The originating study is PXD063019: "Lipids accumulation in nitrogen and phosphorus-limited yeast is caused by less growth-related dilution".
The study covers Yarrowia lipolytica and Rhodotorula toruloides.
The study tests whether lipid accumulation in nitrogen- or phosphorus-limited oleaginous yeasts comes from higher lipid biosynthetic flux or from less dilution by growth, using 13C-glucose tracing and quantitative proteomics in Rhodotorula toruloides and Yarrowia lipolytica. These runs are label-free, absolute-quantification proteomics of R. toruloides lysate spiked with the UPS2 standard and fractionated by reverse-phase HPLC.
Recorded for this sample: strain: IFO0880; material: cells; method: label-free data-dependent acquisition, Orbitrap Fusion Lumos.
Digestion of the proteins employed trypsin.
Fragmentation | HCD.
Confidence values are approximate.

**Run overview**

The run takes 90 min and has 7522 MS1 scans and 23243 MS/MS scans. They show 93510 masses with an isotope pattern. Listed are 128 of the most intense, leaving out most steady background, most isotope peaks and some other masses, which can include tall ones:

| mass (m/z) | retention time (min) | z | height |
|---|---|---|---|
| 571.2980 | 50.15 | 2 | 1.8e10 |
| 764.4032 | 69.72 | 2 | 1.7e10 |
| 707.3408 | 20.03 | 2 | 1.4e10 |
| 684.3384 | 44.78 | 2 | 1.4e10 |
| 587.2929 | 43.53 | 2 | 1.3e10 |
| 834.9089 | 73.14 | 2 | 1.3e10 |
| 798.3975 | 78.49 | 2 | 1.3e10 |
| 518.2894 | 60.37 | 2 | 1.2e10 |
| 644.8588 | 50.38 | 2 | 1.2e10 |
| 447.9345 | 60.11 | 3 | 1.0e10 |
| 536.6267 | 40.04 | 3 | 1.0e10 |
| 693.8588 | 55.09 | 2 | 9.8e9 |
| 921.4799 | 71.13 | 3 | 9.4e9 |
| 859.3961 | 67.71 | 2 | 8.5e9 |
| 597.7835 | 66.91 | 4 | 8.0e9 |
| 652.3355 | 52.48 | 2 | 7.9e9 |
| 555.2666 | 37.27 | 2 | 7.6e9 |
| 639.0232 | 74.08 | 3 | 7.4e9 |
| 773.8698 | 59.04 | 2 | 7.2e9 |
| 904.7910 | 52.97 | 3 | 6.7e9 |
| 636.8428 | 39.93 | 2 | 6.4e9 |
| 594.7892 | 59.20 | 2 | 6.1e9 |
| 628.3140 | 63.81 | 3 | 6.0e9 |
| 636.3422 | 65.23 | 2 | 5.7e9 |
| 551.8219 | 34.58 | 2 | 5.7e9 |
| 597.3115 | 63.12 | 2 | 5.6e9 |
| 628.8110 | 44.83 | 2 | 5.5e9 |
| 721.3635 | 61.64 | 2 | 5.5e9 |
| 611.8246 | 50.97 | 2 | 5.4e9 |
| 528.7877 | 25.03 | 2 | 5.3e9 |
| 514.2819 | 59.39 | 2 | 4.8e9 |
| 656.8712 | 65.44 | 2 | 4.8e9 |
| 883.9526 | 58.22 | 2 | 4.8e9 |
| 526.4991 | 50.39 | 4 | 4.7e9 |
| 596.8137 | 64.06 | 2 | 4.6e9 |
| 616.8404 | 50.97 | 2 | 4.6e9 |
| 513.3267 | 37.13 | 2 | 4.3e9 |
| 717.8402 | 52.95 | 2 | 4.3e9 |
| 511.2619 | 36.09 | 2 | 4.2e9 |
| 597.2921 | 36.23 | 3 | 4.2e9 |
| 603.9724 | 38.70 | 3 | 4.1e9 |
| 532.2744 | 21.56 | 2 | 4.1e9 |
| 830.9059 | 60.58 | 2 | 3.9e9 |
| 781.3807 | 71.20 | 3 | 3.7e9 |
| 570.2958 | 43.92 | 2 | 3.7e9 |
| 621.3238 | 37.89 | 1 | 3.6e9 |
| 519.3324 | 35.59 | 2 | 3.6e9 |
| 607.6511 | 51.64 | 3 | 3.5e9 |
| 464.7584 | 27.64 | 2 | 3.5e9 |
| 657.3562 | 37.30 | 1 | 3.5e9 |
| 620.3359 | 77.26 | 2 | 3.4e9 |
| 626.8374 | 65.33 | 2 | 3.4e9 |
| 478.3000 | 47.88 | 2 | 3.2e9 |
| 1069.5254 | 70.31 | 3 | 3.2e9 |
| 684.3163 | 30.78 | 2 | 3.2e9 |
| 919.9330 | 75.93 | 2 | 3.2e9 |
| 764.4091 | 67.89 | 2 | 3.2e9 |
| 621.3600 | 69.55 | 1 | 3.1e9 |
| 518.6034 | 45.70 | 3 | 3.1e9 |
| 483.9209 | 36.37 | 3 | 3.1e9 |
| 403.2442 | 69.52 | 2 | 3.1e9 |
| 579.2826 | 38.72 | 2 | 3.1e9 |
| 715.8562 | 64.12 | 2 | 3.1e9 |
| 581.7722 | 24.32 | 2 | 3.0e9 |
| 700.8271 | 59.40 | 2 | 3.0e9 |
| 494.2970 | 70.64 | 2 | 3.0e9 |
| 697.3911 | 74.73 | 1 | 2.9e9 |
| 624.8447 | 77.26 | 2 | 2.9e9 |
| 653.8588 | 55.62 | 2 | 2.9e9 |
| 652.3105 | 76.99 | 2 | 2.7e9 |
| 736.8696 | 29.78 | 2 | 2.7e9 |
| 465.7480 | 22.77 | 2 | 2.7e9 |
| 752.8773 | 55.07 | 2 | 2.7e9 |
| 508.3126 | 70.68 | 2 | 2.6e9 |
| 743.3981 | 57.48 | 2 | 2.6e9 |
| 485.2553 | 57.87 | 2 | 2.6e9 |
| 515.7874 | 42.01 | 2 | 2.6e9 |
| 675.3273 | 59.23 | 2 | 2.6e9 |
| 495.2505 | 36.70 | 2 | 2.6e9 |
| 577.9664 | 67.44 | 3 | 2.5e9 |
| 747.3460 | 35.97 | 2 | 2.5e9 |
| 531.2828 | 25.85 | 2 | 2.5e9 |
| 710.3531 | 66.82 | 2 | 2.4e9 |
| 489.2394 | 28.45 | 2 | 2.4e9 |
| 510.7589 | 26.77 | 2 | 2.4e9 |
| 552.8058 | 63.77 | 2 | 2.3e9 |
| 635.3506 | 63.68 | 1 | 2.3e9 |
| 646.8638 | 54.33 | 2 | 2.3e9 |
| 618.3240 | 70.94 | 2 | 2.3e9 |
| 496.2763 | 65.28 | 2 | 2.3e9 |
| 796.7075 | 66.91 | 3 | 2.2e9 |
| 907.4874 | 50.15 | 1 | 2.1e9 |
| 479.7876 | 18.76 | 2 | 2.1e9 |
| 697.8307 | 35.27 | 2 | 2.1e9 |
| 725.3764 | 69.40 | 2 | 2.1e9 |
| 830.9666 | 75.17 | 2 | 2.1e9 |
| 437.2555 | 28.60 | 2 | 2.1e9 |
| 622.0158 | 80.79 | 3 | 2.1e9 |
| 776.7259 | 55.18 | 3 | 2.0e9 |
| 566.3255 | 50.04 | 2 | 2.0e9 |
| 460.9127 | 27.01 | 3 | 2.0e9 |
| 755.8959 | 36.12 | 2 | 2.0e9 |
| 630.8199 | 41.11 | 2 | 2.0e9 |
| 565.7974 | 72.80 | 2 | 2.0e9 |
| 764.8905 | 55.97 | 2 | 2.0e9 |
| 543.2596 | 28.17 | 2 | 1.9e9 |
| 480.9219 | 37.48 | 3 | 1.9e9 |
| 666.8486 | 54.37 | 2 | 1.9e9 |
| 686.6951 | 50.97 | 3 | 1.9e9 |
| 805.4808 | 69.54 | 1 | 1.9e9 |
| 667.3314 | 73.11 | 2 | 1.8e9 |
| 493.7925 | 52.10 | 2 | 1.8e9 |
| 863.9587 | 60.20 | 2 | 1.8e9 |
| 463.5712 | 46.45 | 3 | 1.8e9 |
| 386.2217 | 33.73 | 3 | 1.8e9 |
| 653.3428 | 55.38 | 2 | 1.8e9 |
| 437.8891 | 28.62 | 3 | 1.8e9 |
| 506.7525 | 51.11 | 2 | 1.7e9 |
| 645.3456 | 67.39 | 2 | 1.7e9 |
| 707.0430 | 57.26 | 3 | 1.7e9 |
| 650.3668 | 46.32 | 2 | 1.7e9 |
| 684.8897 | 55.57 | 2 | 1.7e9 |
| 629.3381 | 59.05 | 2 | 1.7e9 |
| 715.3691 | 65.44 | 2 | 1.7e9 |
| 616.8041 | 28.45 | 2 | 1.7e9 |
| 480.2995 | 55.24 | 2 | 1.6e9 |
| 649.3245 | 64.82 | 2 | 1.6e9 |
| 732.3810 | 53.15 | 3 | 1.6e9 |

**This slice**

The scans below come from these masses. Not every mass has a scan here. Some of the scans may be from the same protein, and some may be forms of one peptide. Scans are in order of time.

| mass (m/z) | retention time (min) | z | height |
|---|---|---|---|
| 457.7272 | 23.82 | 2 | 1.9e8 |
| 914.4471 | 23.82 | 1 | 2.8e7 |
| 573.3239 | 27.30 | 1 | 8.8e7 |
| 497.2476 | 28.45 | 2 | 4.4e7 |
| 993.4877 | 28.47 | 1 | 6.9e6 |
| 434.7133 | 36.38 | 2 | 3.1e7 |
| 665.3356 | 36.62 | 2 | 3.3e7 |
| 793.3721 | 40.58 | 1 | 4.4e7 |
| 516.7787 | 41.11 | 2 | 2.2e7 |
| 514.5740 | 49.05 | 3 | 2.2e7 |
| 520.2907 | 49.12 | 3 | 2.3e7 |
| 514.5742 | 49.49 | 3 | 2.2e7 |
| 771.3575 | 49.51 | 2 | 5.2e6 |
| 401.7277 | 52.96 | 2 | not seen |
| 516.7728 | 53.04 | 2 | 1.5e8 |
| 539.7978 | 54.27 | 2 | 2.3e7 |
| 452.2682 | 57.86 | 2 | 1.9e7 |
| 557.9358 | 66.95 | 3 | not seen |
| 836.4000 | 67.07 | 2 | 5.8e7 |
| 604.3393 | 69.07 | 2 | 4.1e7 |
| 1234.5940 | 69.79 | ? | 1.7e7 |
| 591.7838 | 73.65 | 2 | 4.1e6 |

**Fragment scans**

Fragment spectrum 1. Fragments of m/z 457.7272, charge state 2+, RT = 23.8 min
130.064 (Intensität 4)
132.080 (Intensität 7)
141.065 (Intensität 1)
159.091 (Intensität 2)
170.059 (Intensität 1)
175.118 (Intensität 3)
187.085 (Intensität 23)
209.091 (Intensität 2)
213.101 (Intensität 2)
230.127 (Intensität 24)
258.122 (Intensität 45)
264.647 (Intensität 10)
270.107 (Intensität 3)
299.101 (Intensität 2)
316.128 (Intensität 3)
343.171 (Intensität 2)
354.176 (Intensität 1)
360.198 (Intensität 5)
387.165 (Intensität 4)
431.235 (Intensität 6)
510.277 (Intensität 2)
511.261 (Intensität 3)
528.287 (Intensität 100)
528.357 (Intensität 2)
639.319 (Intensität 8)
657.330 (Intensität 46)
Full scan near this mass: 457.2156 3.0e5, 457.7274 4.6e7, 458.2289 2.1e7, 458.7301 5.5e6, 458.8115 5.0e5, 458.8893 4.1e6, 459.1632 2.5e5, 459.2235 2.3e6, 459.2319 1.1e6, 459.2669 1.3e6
Candidate: AWEPAGQR
Est. probability: 0.99
Protein: Eukaryotic translation initiation factor 3 subunit B (PRT1, A0A0K3CEB3)
What each peak is:
W immonium	159.091
y1	175.118
a2	230.127
b2	258.122
y5 2+	264.647
int(WE)	316.128
y3-NH3	343.171
int(PAGQ)	354.176
y3	360.198
b3	387.165
y4	431.235
y5-NH3	511.261
y5	528.287
y6-H2O	639.319
y6	657.330

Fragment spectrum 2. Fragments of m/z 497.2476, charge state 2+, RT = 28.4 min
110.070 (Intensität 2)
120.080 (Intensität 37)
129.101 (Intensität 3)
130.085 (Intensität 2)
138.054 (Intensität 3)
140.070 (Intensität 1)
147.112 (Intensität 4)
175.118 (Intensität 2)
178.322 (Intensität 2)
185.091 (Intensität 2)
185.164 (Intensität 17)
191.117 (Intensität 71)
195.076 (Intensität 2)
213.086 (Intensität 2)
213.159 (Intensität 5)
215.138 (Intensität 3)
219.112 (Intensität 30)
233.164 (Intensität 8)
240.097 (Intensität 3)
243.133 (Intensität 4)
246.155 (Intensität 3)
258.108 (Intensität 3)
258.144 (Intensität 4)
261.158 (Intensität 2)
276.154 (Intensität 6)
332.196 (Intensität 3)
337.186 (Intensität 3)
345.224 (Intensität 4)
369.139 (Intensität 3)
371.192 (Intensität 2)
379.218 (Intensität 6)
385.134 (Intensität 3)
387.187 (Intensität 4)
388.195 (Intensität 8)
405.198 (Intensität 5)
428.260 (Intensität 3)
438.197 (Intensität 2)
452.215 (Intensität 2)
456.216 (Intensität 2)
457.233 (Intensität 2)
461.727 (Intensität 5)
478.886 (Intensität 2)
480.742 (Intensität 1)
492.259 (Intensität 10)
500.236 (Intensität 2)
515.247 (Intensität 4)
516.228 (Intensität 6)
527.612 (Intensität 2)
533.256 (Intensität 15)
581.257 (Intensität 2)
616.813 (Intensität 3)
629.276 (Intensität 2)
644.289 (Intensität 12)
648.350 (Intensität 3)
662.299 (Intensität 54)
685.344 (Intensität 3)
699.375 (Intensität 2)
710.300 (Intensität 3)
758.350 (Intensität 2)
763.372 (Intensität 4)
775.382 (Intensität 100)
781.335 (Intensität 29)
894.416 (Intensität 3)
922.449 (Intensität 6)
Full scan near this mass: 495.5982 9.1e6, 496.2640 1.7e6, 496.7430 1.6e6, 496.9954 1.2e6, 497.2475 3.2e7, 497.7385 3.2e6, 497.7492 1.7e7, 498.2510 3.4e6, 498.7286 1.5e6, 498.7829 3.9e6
Candidate: AFIEQEEK
Est. probability: 0.99
Protein: Alpha/Beta hydrolase fold (FGENESH: predicted gene_15.199, A0A0K3CQS3)
What each peak is:
F immonium	120.080
y1-H2O	129.101
y1-NH3	130.085
y1	147.112
a2	191.117
int(IE-CO)	215.138
b2	219.112
int(FI-CO)	233.164
int(EQ-H2O)	240.097
int(IE)	243.133
int(EQ)	258.108
y2-H2O	258.144
int(FI)	261.158
y2	276.154
b3	332.196
int(IEQ)	371.192
y3-H2O	387.187
y6 2+	388.195
y3	405.198
y7 2+	461.727
int(IEQE)	500.236
y4-H2O	515.247
y4-NH3	516.228
y4	533.256
y5-H2O	644.289
y5	662.299
y6-NH3	758.350
y6	775.382
y7	922.449
Apparently also in the isolation window: ETDGVM(ox)VAR, charge 2, m/z 497.24; its peaks: y1 175.118, y2 246.155, y3 345.224, y4 492.259, y6 648.350, y7 763.372

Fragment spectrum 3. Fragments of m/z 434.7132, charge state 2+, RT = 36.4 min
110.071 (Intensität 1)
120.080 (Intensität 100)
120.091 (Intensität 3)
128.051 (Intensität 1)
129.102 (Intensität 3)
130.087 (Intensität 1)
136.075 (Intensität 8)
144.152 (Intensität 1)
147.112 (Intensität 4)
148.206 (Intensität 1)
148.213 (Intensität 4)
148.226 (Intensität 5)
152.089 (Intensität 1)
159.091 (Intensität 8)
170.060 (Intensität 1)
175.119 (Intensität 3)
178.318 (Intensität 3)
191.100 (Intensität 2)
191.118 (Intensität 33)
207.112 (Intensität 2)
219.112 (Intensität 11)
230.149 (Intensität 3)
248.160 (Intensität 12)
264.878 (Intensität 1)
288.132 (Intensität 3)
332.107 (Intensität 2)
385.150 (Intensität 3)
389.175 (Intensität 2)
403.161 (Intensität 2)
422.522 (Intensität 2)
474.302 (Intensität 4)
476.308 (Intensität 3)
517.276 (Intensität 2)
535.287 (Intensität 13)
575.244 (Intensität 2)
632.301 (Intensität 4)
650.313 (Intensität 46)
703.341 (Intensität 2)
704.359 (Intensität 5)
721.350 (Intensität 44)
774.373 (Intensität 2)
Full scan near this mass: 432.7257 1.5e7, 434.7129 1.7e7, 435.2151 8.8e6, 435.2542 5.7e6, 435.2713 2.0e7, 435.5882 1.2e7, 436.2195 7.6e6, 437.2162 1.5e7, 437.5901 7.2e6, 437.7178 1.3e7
Candidate: FADTWTK
Est. probability: 0.99
Protein: Eukaryotic translation initiation factor 3 subunit B (PRT1, A0A0K3CEB3)
What each peak is:
F immonium	120.080
y1-H2O	129.102
y1-NH3	130.087
y1	147.112
W immonium	159.091
a2	191.118
b2	219.112
y2-H2O	230.149
y2	248.160
int(TW)	288.132
int(DTW-H2O)	385.150
int(DTW)	403.161
y4-H2O	517.276
y4	535.287
y5-H2O	632.301
y5	650.313
y6-H2O	703.341
y6	721.350

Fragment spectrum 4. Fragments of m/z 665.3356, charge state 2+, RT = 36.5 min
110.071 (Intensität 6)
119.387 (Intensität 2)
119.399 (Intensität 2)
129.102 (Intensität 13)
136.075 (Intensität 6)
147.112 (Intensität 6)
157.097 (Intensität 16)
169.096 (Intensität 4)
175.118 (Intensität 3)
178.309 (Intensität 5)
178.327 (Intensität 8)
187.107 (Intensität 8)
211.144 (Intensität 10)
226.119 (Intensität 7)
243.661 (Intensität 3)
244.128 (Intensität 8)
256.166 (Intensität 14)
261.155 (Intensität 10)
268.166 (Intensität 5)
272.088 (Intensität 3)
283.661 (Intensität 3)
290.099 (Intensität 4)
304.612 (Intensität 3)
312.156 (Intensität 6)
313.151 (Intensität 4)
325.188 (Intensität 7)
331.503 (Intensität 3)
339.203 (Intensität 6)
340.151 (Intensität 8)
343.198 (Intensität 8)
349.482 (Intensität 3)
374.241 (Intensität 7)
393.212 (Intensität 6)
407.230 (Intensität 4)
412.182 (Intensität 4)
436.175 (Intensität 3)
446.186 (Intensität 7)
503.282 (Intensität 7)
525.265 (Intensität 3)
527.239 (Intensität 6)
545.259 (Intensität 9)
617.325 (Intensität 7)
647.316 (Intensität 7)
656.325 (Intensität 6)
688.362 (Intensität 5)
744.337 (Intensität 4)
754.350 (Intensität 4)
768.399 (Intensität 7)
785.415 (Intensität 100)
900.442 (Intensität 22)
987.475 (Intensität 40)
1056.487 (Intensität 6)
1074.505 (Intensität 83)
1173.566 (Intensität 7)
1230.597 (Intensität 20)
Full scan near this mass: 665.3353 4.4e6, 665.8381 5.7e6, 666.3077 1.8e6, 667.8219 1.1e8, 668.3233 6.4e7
Candidate: VGVSSDPANELNK
Est. probability: 0.99
Protein: Eukaryotic translation initiation factor 3 subunit B (PRT1, A0A0K3CEB3)
What each peak is:
a2	129.102
y1	147.112
b2	157.097
int(PA)	169.096
int(VS)	187.107
y2-NH3	244.128
b3	256.166
y2	261.155
int(SSD-H2O)	272.088
int(SSD)	290.099
b4-H2O	325.188
b4	343.198
y3	374.241
y7 2+	393.212
int(PANE)	412.182
y4	503.282
int(PANEL)	525.265
b6	545.259
y5	617.325
prec-H2O 2+	656.325
y6	688.362
y7	785.415
y8	900.442
y9	987.475
y10-H2O	1056.487
y10	1074.505
y11	1173.566
y12	1230.597

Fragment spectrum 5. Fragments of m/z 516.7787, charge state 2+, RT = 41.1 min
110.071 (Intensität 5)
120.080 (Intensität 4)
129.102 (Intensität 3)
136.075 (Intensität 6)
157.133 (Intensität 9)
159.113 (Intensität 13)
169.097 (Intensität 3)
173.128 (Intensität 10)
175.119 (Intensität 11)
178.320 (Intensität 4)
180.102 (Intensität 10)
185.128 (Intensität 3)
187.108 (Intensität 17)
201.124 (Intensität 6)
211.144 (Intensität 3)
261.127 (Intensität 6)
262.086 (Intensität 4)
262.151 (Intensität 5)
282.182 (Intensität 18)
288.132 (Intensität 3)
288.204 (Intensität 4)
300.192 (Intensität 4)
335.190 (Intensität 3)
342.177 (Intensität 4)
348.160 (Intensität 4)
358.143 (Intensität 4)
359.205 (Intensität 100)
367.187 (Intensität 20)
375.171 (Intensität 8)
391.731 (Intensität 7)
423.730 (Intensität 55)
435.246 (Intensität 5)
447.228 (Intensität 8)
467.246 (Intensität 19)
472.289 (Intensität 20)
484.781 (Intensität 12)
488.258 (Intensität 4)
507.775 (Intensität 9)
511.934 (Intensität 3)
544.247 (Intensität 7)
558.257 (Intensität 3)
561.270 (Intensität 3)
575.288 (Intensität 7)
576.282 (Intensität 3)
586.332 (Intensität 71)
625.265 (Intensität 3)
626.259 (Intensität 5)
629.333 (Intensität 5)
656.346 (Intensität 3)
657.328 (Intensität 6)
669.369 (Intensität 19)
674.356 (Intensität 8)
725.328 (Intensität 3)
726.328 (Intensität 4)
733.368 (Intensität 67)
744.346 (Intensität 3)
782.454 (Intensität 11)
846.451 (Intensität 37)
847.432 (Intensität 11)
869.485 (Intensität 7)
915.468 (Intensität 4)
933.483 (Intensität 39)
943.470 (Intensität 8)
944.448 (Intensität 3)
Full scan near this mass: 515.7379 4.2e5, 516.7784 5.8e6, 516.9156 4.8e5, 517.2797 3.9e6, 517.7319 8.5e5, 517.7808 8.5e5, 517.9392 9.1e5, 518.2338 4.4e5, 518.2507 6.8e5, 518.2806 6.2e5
Candidate: VSLM(ox)NLPSR
Est. probability: 0.99
Protein: Eukaryotic translation initiation factor 3 subunit B (PRT1, A0A0K3CEB3)
What each peak is:
a2	159.113
b2-H2O	169.097
int(SL-CO)	173.128
y1	175.119
b2	187.108
int(SL)	201.124
int(LP)	211.144
int(LM(ox))	261.127
int(M(ox)N)	262.086
y2	262.151
b3-H2O	282.182
b3	300.192
y6-CH4SO 2+	335.190
y3-NH3	342.177
int(SLM(ox))	348.160
y3	359.205
y6 2+	367.187
int(LM(ox)N)	375.171
y7-CH4SO 2+	391.731
y7 2+	423.730
y8-CH4SO 2+	435.246
b4	447.228
y8 2+	467.246
y4	472.289
prec-CH4SO 2+	484.781
int(LM(ox)NL)	488.258
prec-H2O 2+	507.775
b5-NH3	544.247
b5	561.270
y5	586.332
b6-H2O	656.346
b6-NH3	657.328
y6-CH4SO	669.369
b6	674.356
y6	733.368
y7-CH4SO	782.454
y7	846.451
y8-CH4SO	869.485
y8-H2O	915.468
y8	933.483

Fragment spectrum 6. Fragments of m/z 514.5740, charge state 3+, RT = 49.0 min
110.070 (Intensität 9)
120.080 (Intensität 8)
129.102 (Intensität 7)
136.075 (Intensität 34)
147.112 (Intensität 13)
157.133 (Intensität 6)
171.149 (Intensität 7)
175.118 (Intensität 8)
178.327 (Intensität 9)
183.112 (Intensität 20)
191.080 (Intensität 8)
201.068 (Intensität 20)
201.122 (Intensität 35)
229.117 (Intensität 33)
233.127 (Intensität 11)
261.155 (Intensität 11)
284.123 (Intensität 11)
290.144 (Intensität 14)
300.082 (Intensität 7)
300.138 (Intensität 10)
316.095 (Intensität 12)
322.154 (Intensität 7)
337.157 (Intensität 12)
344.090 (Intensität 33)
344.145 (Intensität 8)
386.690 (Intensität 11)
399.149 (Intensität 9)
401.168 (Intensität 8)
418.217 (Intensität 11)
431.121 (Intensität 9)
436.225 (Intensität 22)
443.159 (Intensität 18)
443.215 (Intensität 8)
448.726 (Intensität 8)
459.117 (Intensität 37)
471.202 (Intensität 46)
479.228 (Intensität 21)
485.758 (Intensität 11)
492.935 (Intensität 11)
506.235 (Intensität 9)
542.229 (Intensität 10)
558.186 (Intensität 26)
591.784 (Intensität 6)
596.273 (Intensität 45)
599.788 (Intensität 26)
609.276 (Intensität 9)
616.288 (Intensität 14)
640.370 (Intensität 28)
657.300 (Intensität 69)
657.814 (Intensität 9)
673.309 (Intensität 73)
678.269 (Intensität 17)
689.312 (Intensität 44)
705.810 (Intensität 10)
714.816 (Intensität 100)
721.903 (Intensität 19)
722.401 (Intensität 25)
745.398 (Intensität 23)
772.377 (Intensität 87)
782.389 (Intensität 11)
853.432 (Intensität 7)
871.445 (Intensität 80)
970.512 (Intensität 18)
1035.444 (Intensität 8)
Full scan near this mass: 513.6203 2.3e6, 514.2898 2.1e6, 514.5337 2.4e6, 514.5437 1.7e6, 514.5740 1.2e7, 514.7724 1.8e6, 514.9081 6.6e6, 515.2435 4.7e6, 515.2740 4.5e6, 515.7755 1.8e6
Candidate: LDDC(nem)VVVGHSMGGK
Est. probability: 0.99
Protein: Alpha/Beta hydrolase fold (FGENESH: predicted gene_15.199, A0A0K3CQS3)
What each peak is:
H immonium	110.070
y1-H2O	129.102
y1	147.112
a2	201.122
b2	229.117
y3	261.155
y6-NH3 2+	300.138
int(DC(nem)-CO)	316.095
y7 2+	337.157
int(DC(nem))	344.090
b3	344.145
y8 2+	386.690
y9 2+	436.225
int(DC(nem)V)	443.159
int(DDC(nem))	459.117
y5	479.228
y10 2+	485.758
int(DC(nem)VV)	542.229
int(DDC(nem)V)	558.186
y11 2+	599.788
y6	616.288
y12 2+	657.300
y7	673.309
y13-H2O 2+	705.810
y13 2+	714.816
y8	772.377
y9-H2O	853.432
y9	871.445
y10	970.512

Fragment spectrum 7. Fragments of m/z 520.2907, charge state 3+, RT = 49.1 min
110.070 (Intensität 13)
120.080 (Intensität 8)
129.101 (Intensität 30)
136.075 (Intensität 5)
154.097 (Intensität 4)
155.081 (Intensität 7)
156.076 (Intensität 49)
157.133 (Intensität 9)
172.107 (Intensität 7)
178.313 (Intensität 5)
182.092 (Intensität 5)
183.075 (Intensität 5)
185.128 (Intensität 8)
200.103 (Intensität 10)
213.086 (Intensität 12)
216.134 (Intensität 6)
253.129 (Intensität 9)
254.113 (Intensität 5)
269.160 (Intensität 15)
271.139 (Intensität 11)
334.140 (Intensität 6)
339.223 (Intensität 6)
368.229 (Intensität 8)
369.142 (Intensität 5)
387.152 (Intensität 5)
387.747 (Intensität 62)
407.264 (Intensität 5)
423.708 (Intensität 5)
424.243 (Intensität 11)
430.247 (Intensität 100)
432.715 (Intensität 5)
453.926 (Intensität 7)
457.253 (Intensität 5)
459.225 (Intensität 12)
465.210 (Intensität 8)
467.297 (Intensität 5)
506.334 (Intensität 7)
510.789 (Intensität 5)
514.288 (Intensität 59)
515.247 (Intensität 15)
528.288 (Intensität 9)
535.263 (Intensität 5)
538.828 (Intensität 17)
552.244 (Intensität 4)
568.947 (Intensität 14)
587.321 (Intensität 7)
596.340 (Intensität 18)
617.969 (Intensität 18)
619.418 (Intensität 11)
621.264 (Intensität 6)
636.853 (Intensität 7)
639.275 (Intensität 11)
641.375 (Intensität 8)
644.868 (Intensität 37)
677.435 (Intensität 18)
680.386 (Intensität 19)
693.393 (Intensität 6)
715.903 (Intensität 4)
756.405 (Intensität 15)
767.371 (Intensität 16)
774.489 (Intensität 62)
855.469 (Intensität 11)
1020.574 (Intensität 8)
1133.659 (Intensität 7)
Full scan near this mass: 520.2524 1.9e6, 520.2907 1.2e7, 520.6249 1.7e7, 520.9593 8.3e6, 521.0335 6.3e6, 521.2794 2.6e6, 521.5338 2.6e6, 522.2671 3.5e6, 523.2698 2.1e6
Candidate: QAAPDSSKPPLVVLH
Est. probability: 0.99
Protein: Alpha/Beta hydrolase fold (FGENESH: predicted gene_15.199, A0A0K3CQS3)
What each peak is:
H immonium	110.070
y1	156.076
a2	172.107
b2-H2O	182.092
b2-NH3	183.075
b2	200.103
int(PD)	213.086
int(SK)	216.134
b3-H2O	253.129
b3-NH3	254.113
y2	269.160
b3	271.139
y6 2+	339.223
y3	368.229
int(PDSS)	387.152
y7 2+	387.747
int(PPLV)	407.264
y12 3+	430.247
b9-H2O 2+	432.715
y13 3+	453.926
b5-H2O	465.210
y4	467.297
int(PPLVV)	506.334
prec-H2O 3+	514.288
int(PDSSK)	515.247
y10 2+	538.828
b6-H2O	552.244
b12-H2O 2+	587.321
y11 2+	596.340
int(PPLVVL)	619.418
b13-H2O 2+	636.853
b7-H2O	639.275
y12 2+	644.868
y6	677.435
y13 2+	680.386
b14-H2O 2+	693.393
y14 2+	715.903
b8-H2O	767.371
y7	774.489

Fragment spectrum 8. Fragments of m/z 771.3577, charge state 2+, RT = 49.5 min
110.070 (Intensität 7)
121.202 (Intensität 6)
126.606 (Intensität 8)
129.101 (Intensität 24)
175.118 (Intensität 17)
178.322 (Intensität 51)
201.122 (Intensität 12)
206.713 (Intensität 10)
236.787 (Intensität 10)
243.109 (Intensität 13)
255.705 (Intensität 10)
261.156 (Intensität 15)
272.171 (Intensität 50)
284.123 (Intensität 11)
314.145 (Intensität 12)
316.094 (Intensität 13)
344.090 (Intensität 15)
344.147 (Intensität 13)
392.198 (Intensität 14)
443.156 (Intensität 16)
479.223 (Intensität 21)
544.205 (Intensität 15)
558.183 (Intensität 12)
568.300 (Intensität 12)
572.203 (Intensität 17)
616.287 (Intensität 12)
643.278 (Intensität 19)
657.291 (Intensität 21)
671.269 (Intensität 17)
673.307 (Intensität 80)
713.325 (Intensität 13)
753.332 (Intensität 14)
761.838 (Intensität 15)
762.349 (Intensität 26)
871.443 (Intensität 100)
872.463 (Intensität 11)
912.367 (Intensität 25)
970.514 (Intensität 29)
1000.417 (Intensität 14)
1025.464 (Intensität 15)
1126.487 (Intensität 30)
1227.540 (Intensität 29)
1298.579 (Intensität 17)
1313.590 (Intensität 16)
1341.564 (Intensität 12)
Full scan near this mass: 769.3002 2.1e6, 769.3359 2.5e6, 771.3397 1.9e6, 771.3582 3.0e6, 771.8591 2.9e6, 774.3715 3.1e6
Same neutral mass as scan 6, at another charge. Shared peaks include scan 6's b3, y3, y5, y6, y7, y9, y10 and y12 2+.
Candidate: LDDC(nem)VVVGHSMGGK
Est. probability: 0.99
Protein: Alpha/Beta hydrolase fold (FGENESH: predicted gene_15.199, A0A0K3CQS3)
What each peak is:
H immonium	110.070
y1-H2O	129.101
a2	201.122
y3	261.156
int(DC(nem)-CO)	316.094
int(DC(nem))	344.090
b3	344.147
y4	392.198
int(DC(nem)V)	443.156
y5	479.223
a4	544.205
int(DDC(nem)V)	558.183
b4	572.203
y6	616.287
a5	643.278
y12 2+	657.291
b5	671.269
y7	673.307
prec-H2O 2+	762.349
y9	871.443
y10	970.514
y12	1313.590

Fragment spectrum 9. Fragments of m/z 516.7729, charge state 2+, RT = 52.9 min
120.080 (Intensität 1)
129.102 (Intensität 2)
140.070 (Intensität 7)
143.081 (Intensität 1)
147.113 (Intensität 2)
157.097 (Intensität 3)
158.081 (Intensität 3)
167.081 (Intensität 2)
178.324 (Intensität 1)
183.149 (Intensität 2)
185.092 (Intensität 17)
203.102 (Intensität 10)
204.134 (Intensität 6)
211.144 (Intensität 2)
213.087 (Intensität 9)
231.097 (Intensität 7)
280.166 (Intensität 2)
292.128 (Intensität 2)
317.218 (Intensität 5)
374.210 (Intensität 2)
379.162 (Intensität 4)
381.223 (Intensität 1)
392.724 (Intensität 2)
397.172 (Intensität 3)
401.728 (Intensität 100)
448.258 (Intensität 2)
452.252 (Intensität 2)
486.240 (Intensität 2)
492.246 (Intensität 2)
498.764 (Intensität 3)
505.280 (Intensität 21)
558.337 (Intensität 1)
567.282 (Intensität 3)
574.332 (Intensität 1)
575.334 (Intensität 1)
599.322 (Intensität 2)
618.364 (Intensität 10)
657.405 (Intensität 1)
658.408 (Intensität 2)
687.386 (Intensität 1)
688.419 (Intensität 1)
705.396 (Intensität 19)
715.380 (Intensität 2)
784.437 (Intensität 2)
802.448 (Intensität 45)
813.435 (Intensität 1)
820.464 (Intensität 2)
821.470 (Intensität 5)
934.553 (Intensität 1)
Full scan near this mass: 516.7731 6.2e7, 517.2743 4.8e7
Candidate: ETPSLGMLGK
Est. probability: 0.99
Protein: Eukaryotic translation initiation factor 3 subunit B (PRT1, A0A0K3CEB3)
What each peak is:
y1-H2O	129.102
y1	147.113
int(PS-CO)	157.097
int(PS-H2O)	167.081
int(PS)	185.092
a2	203.102
y2	204.134
b2-H2O	213.087
b2	231.097
y3	317.218
y8-H2O 2+	392.724
b4-H2O	397.172
y8 2+	401.728
y4	448.258
y9 2+	452.252
int(PSLGM)	486.240
y5	505.280
b6-H2O	567.282
int(PSLGML)	599.322
y6	618.364
y7-H2O	687.386
y7	705.396
y8-H2O	784.437
y8	802.448

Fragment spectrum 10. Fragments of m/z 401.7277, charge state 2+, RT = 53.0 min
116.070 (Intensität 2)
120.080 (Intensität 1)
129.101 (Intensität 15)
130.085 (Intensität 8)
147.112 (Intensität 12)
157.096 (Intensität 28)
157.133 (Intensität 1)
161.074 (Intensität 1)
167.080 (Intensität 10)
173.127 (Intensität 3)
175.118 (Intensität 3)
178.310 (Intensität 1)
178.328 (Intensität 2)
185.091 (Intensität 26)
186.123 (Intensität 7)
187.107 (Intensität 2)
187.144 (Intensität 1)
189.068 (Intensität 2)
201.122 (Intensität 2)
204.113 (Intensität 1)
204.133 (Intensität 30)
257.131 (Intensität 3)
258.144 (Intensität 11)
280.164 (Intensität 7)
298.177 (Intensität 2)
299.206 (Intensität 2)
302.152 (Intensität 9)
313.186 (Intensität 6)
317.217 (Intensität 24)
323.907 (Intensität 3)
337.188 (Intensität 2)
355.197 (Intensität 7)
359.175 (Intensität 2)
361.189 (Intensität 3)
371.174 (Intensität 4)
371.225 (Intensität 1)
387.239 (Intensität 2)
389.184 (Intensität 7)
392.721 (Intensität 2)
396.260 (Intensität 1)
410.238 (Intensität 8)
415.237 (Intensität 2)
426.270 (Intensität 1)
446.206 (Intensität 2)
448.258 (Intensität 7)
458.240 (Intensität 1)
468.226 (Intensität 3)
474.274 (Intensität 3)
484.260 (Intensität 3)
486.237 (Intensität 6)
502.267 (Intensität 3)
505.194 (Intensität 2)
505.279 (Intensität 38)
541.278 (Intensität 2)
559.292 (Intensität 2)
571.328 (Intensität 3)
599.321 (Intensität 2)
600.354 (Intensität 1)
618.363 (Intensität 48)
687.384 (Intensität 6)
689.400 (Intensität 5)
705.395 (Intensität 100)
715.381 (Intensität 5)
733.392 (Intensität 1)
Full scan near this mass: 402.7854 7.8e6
Compared with scan 9, the neutral mass is about 230.09 Da lighter. The peaks in common include that scan's y1, y2, y3, y4, y5, y6 and y7.
Candidate: PSLGMLGK
Est. probability: 0.99
Protein: Eukaryotic translation initiation factor 3 subunit B (PRT1, A0A0K3CEB3)
What each peak is:
y1-H2O	129.101
y1-NH3	130.085
y1	147.112
a2	157.096
int(GM-CO)	161.074
b2-H2O	167.080
int(SL-CO)	173.127
b2	185.091
y2-H2O	186.123
y2-NH3	187.107
int(GM)	189.068
int(SL)	201.122
y2	204.133
int(SLG)	258.144
b3-H2O	280.164
b3	298.177
y3-H2O	299.206
int(LGM)	302.152
y3	317.217
b4-H2O	337.188
b4	355.197
int(GMLG)	359.175
int(SLGM)	389.184
prec-H2O 2+	392.721
int(LGML)	415.237
y4	448.258
a5	458.240
b5-H2O	468.226
b5	486.237
y5	505.279
a6	571.328
b6	599.321
y6	618.363
y7-H2O	687.384
y7	705.395

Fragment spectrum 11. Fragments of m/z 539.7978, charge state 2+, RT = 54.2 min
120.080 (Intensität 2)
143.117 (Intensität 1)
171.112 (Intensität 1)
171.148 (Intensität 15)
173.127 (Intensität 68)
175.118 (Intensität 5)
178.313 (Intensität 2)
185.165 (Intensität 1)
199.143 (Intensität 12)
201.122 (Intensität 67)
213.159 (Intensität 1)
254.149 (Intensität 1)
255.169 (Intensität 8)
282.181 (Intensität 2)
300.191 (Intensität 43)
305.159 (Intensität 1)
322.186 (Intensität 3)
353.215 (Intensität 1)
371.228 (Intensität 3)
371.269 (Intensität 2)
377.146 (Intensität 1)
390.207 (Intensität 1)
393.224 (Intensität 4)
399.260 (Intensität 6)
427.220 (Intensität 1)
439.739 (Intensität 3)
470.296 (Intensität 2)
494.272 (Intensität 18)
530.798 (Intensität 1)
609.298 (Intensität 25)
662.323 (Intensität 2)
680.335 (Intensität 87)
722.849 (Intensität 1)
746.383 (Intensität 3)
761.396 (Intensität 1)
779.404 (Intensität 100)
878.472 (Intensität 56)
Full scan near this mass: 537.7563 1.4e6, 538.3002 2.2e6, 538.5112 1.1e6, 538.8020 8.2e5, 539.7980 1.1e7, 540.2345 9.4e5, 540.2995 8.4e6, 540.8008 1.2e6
Candidate: SLVVADTAFR
Est. probability: 0.99
Protein: RHTO0S30e00672g1_1 (RHTO0S_30e00672g, A0A061BJY6)
What each peak is:
F immonium	120.080
int(VA-CO)	143.117
int(VA)	171.112
int(VV-CO)	171.148
a2	173.127
y1	175.118
int(LV-CO)	185.165
int(VV)	199.143
b2	201.122
int(LV)	213.159
b3-H2O	282.181
b3	300.191
y2-NH3	305.159
y2	322.186
y7 2+	390.207
y3	393.224
b4	399.260
y8 2+	439.739
b5	470.296
y4	494.272
y5	609.298
y6-H2O	662.323
y6	680.335
y7-H2O	761.396
y7	779.404
y8	878.472

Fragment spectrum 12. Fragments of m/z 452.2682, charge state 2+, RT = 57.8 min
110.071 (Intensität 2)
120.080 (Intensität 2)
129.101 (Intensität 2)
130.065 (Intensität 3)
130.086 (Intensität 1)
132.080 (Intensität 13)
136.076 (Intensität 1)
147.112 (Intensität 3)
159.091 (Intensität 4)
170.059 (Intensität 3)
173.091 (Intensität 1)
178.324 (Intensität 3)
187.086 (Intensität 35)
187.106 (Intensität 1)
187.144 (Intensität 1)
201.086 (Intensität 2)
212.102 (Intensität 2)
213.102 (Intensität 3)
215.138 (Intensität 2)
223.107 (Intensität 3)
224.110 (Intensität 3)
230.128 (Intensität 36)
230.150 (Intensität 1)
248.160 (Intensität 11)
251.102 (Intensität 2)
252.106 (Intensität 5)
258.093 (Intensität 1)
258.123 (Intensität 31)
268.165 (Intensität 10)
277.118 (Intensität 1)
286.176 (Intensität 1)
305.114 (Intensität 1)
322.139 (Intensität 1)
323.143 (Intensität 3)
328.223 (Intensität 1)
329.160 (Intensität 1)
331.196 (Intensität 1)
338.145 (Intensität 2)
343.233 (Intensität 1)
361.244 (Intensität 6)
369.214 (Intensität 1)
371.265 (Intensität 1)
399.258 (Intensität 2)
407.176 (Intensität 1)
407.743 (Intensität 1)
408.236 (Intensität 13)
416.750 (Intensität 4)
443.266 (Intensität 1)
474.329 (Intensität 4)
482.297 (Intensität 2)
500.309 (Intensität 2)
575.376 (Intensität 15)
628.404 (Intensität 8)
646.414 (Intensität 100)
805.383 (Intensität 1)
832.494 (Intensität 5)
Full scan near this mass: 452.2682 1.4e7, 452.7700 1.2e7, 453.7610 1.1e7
Candidate: AWATLLTK
Est. probability: 0.99
Protein: Eukaryotic translation initiation factor 3 subunit B (PRT1, A0A0K3CEB3)
What each peak is:
y1-H2O	129.101
y1-NH3	130.086
y1	147.112
W immonium	159.091
int(AT)	173.091
int(TL-CO)	187.144
int(TL)	215.138
a2	230.128
y2-H2O	230.150
y2	248.160
b2	258.123
int(ATL-H2O)	268.165
int(ATL)	286.176
int(TLL)	328.223
b3	329.160
y3-H2O	343.233
y3	361.244
int(ATLL)	399.258
y7-H2O 2+	407.743
y7-NH3 2+	408.236
y7 2+	416.750
prec-H2O 2+	443.266
y4	474.329
y5	575.376
y6-H2O	628.404
y6	646.414
y7	832.494

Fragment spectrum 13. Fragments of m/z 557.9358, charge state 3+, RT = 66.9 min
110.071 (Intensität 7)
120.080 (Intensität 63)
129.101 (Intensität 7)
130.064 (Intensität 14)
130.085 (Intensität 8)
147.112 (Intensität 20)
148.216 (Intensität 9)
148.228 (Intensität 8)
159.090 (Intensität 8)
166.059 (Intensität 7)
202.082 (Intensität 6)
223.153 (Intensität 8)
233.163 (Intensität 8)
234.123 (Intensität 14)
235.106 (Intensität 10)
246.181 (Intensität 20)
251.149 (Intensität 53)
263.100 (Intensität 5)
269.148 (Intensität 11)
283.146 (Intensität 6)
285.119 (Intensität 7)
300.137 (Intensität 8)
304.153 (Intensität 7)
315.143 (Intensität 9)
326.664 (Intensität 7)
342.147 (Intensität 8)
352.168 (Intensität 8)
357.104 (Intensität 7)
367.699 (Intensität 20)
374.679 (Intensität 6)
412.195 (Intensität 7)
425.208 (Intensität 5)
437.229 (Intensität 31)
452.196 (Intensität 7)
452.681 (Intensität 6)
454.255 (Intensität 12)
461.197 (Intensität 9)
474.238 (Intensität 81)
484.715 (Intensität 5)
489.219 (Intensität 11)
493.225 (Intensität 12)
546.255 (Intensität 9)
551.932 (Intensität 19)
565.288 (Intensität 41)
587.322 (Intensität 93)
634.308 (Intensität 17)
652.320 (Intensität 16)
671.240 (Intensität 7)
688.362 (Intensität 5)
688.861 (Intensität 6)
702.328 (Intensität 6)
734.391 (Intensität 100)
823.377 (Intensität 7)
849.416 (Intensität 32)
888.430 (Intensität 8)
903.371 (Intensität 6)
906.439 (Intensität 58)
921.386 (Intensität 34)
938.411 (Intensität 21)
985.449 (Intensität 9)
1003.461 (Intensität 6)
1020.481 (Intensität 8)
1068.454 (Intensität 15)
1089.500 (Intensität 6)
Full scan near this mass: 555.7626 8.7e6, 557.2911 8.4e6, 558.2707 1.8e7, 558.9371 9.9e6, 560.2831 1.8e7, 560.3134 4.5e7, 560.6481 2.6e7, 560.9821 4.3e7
Candidate: LHWQSNGDFLC(nem)VK
Est. probability: 0.99
Protein: Eukaryotic translation initiation factor 3 subunit B (PRT1, A0A0K3CEB3)
What each peak is:
H immonium	110.071
F immonium	120.080
y1-H2O	129.101
y1-NH3	130.085
y1	147.112
W immonium	159.090
int(SN)	202.082
a2	223.153
int(DF-CO)	235.106
y2	246.181
b2	251.149
int(DF)	263.100
b4 2+	283.146
int(WQ)	315.143
b5 2+	326.664
int(LC(nem))	342.147
y5 2+	367.699
b6-H2O 2+	374.679
b7 2+	412.195
y6 2+	425.208
b3	437.229
b8-NH3 2+	461.197
y3	474.238
int(FLC(nem))	489.219
prec-H2O 3+	551.932
b4	565.288
y4	587.322
b5-H2O	634.308
b5	652.320
y11-H2O 2+	702.328
y5	734.391
b7	823.377
y6	849.416
y7-H2O	888.430
y7	906.439
b8-NH3	921.386
b8	938.411
y8-NH3	1003.461
y8	1020.481
b9-NH3	1068.454
y9-H2O	1089.500

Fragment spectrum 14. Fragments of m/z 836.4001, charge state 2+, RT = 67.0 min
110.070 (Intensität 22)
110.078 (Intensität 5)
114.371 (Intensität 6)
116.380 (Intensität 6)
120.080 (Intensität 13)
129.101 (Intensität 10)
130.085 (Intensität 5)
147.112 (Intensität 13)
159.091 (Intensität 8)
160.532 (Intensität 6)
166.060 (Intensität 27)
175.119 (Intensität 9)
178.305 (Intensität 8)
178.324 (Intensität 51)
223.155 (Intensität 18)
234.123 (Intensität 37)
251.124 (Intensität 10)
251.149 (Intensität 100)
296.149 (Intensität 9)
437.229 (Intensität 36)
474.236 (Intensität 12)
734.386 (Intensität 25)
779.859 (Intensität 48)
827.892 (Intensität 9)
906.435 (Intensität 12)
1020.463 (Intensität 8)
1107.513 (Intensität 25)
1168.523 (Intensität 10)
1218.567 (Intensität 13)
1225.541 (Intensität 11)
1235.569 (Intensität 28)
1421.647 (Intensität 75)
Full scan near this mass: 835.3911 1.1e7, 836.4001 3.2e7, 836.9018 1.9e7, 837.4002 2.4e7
Same neutral mass as scan 13, in a different charge state and at about the same time. The peaks in common include that scan's b2, b3, y1, y3, y5, y7 and y8.
Candidate: LHWQSNGDFLC(nem)VK
Est. probability: 0.99
Protein: Eukaryotic translation initiation factor 3 subunit B (PRT1, A0A0K3CEB3)
What each peak is:
H immonium	110.070
F immonium	120.080
y1-H2O	129.101
y1-NH3	130.085
y1	147.112
W immonium	159.091
a2	223.155
b2	251.149
b3	437.229
y3	474.236
y5	734.386
y12 2+	779.859
prec-NH3 2+	827.892
y7	906.435
y8	1020.463
y9	1107.513
y10	1235.569
y11	1421.647

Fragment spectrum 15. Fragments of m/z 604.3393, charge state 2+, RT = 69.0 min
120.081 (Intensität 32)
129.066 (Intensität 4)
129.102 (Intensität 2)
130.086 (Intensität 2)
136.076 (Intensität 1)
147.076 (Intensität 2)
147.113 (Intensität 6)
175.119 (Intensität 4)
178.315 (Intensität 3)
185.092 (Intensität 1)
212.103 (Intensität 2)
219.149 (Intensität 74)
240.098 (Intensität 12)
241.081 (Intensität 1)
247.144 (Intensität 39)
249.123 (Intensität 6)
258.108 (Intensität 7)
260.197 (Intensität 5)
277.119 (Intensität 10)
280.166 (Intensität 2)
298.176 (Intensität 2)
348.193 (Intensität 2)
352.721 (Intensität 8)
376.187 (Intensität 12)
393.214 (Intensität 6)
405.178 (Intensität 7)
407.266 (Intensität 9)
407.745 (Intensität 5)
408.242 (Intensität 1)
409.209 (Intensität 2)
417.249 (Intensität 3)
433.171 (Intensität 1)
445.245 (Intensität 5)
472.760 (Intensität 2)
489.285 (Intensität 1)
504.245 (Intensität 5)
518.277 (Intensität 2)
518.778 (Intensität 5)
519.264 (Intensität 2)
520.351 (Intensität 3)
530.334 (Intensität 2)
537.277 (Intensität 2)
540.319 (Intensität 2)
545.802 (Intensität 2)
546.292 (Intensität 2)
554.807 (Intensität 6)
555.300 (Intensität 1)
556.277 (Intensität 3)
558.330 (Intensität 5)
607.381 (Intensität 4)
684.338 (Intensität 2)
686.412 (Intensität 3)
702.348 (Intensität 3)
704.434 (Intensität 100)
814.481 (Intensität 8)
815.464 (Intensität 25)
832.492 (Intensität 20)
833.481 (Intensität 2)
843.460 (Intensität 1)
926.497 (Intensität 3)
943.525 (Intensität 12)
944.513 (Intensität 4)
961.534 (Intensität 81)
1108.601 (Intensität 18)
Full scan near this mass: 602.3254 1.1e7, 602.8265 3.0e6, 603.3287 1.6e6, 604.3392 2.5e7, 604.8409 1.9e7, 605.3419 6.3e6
Candidate: VFEQPSLFLK
Est. probability: 0.99
Protein: Alpha/Beta hydrolase fold (FGENESH: predicted gene_15.199, A0A0K3CQS3)
What each peak is:
F immonium	120.081
y1-H2O	129.102
y1-NH3	130.086
y1	147.113
int(PS)	185.092
a2	219.149
int(EQ-H2O)	240.098
b2	247.144
int(FE-CO)	249.123
int(EQ)	258.108
y2	260.197
int(FE)	277.119
int(PSL-H2O)	280.166
int(PSL)	298.176
a3	348.193
y6 2+	352.721
b3	376.187
int(FEQ)	405.178
y3	407.266
y7-H2O 2+	407.745
int(PSLF)	445.245
y8-NH3 2+	472.760
b4	504.245
y4	520.351
y9-H2O 2+	545.802
y9-NH3 2+	546.292
y9 2+	554.807
int(PSLFL)	558.330
y5	607.381
y6	704.434
y7-H2O	814.481
y7-NH3	815.464
y7	832.492
y8-H2O	943.525
y8-NH3	944.513
y8	961.534
y9	1108.601

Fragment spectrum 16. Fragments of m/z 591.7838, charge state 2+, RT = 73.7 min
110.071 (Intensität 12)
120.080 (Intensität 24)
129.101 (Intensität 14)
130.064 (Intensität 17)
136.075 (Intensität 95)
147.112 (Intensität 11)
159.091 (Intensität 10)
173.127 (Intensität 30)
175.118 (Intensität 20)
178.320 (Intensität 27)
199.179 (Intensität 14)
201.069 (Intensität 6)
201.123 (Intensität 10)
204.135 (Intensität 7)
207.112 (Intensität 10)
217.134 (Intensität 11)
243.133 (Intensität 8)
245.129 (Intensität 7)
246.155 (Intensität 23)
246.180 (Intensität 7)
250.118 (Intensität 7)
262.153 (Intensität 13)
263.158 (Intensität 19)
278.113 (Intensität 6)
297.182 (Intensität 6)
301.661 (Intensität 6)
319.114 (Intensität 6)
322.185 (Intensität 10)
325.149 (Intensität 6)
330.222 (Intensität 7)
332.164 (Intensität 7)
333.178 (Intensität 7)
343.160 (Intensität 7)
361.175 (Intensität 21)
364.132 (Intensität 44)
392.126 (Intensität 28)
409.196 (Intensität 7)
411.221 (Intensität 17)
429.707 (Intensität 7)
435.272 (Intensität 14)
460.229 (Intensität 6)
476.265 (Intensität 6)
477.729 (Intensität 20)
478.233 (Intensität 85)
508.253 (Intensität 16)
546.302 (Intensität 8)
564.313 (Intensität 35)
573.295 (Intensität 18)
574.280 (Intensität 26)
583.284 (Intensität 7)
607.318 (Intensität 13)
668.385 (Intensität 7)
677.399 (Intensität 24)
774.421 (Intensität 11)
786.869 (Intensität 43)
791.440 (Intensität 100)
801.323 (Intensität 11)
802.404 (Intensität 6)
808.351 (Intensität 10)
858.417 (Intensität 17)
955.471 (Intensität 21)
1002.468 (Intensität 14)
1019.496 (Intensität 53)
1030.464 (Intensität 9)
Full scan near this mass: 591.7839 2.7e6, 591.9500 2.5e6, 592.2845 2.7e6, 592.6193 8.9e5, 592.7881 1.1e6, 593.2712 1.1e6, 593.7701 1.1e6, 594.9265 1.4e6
Candidate: YC(nem)NLELFR
Est. probability: 0.99
Protein: Eukaryotic translation initiation factor 3 subunit B (PRT1, A0A0K3CEB3)
What each peak is:
F immonium	120.080
Y immonium	136.075
y1	175.118
int(LE)	243.133
y2	322.185
a2	364.132
b2	392.126
y3	435.272
y4-H2O	546.302
y4	564.313
y5	677.399
y6-NH3	774.421
y6	791.440
y7-NH3	1002.468
y7	1019.496

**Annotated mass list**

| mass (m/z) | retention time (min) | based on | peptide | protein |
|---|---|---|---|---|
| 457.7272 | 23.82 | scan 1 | AWEPAGQR | PRT1 |
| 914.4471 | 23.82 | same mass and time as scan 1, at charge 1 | AWEPAGQR | PRT1 |
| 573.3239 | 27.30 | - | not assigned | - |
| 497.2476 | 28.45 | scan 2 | AFIEQEEK | Alpha/Beta hydrolase fold (A0A0K3CQS3) |
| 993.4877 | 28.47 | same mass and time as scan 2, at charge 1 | AFIEQEEK | Alpha/Beta hydrolase fold (A0A0K3CQS3) |
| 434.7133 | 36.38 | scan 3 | FADTWTK | PRT1 |
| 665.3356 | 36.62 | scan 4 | VGVSSDPANELNK | PRT1 |
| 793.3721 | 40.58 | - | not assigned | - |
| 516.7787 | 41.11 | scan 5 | VSLM(ox)NLPSR | PRT1 |
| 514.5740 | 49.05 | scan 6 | LDDC(nem)VVVGHSMGGK | Alpha/Beta hydrolase fold (A0A0K3CQS3) |
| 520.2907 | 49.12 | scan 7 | QAAPDSSKPPLVVLH | Alpha/Beta hydrolase fold (A0A0K3CQS3) |
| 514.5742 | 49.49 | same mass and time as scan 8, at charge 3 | LDDC(nem)VVVGHSMGGK | Alpha/Beta hydrolase fold (A0A0K3CQS3) |
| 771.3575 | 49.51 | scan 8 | LDDC(nem)VVVGHSMGGK | Alpha/Beta hydrolase fold (A0A0K3CQS3) |
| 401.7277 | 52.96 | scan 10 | PSLGMLGK | PRT1 |
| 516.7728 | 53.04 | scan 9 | ETPSLGMLGK | PRT1 |
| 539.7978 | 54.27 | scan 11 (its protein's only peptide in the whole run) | SLVVADTAFR | RHTO0S30e00672g1_1 (A0A061BJY6) (rests on one peptide) |
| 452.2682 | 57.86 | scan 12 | AWATLLTK | PRT1 |
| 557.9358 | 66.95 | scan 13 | LHWQSNGDFLC(nem)VK | PRT1 |
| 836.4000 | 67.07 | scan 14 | LHWQSNGDFLC(nem)VK | PRT1 |
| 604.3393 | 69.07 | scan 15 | VFEQPSLFLK | Alpha/Beta hydrolase fold (A0A0K3CQS3) |
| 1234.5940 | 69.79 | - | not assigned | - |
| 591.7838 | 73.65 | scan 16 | YC(nem)NLELFR | PRT1 |

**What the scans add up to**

- Scans 1, 3, 4, 5, 9, 10, 12, 13, 14 and 16: 9 peptides of Eukaryotic translation initiation factor 3 subunit B (PRT1, A0A0K3CEB3). These scans cover residues 281-293, 322-331, 388-396, 412-424, 436-443, 464-471, 730-737 and 806-812 of its 1033 residues.
- Scans 2, 6, 7, 8 and 15: 4 peptides of Alpha/Beta hydrolase fold (FGENESH: predicted gene_15.199, A0A0K3CQS3). These scans cover residues 38-52, 104-125 and 235-244 of its 323 residues.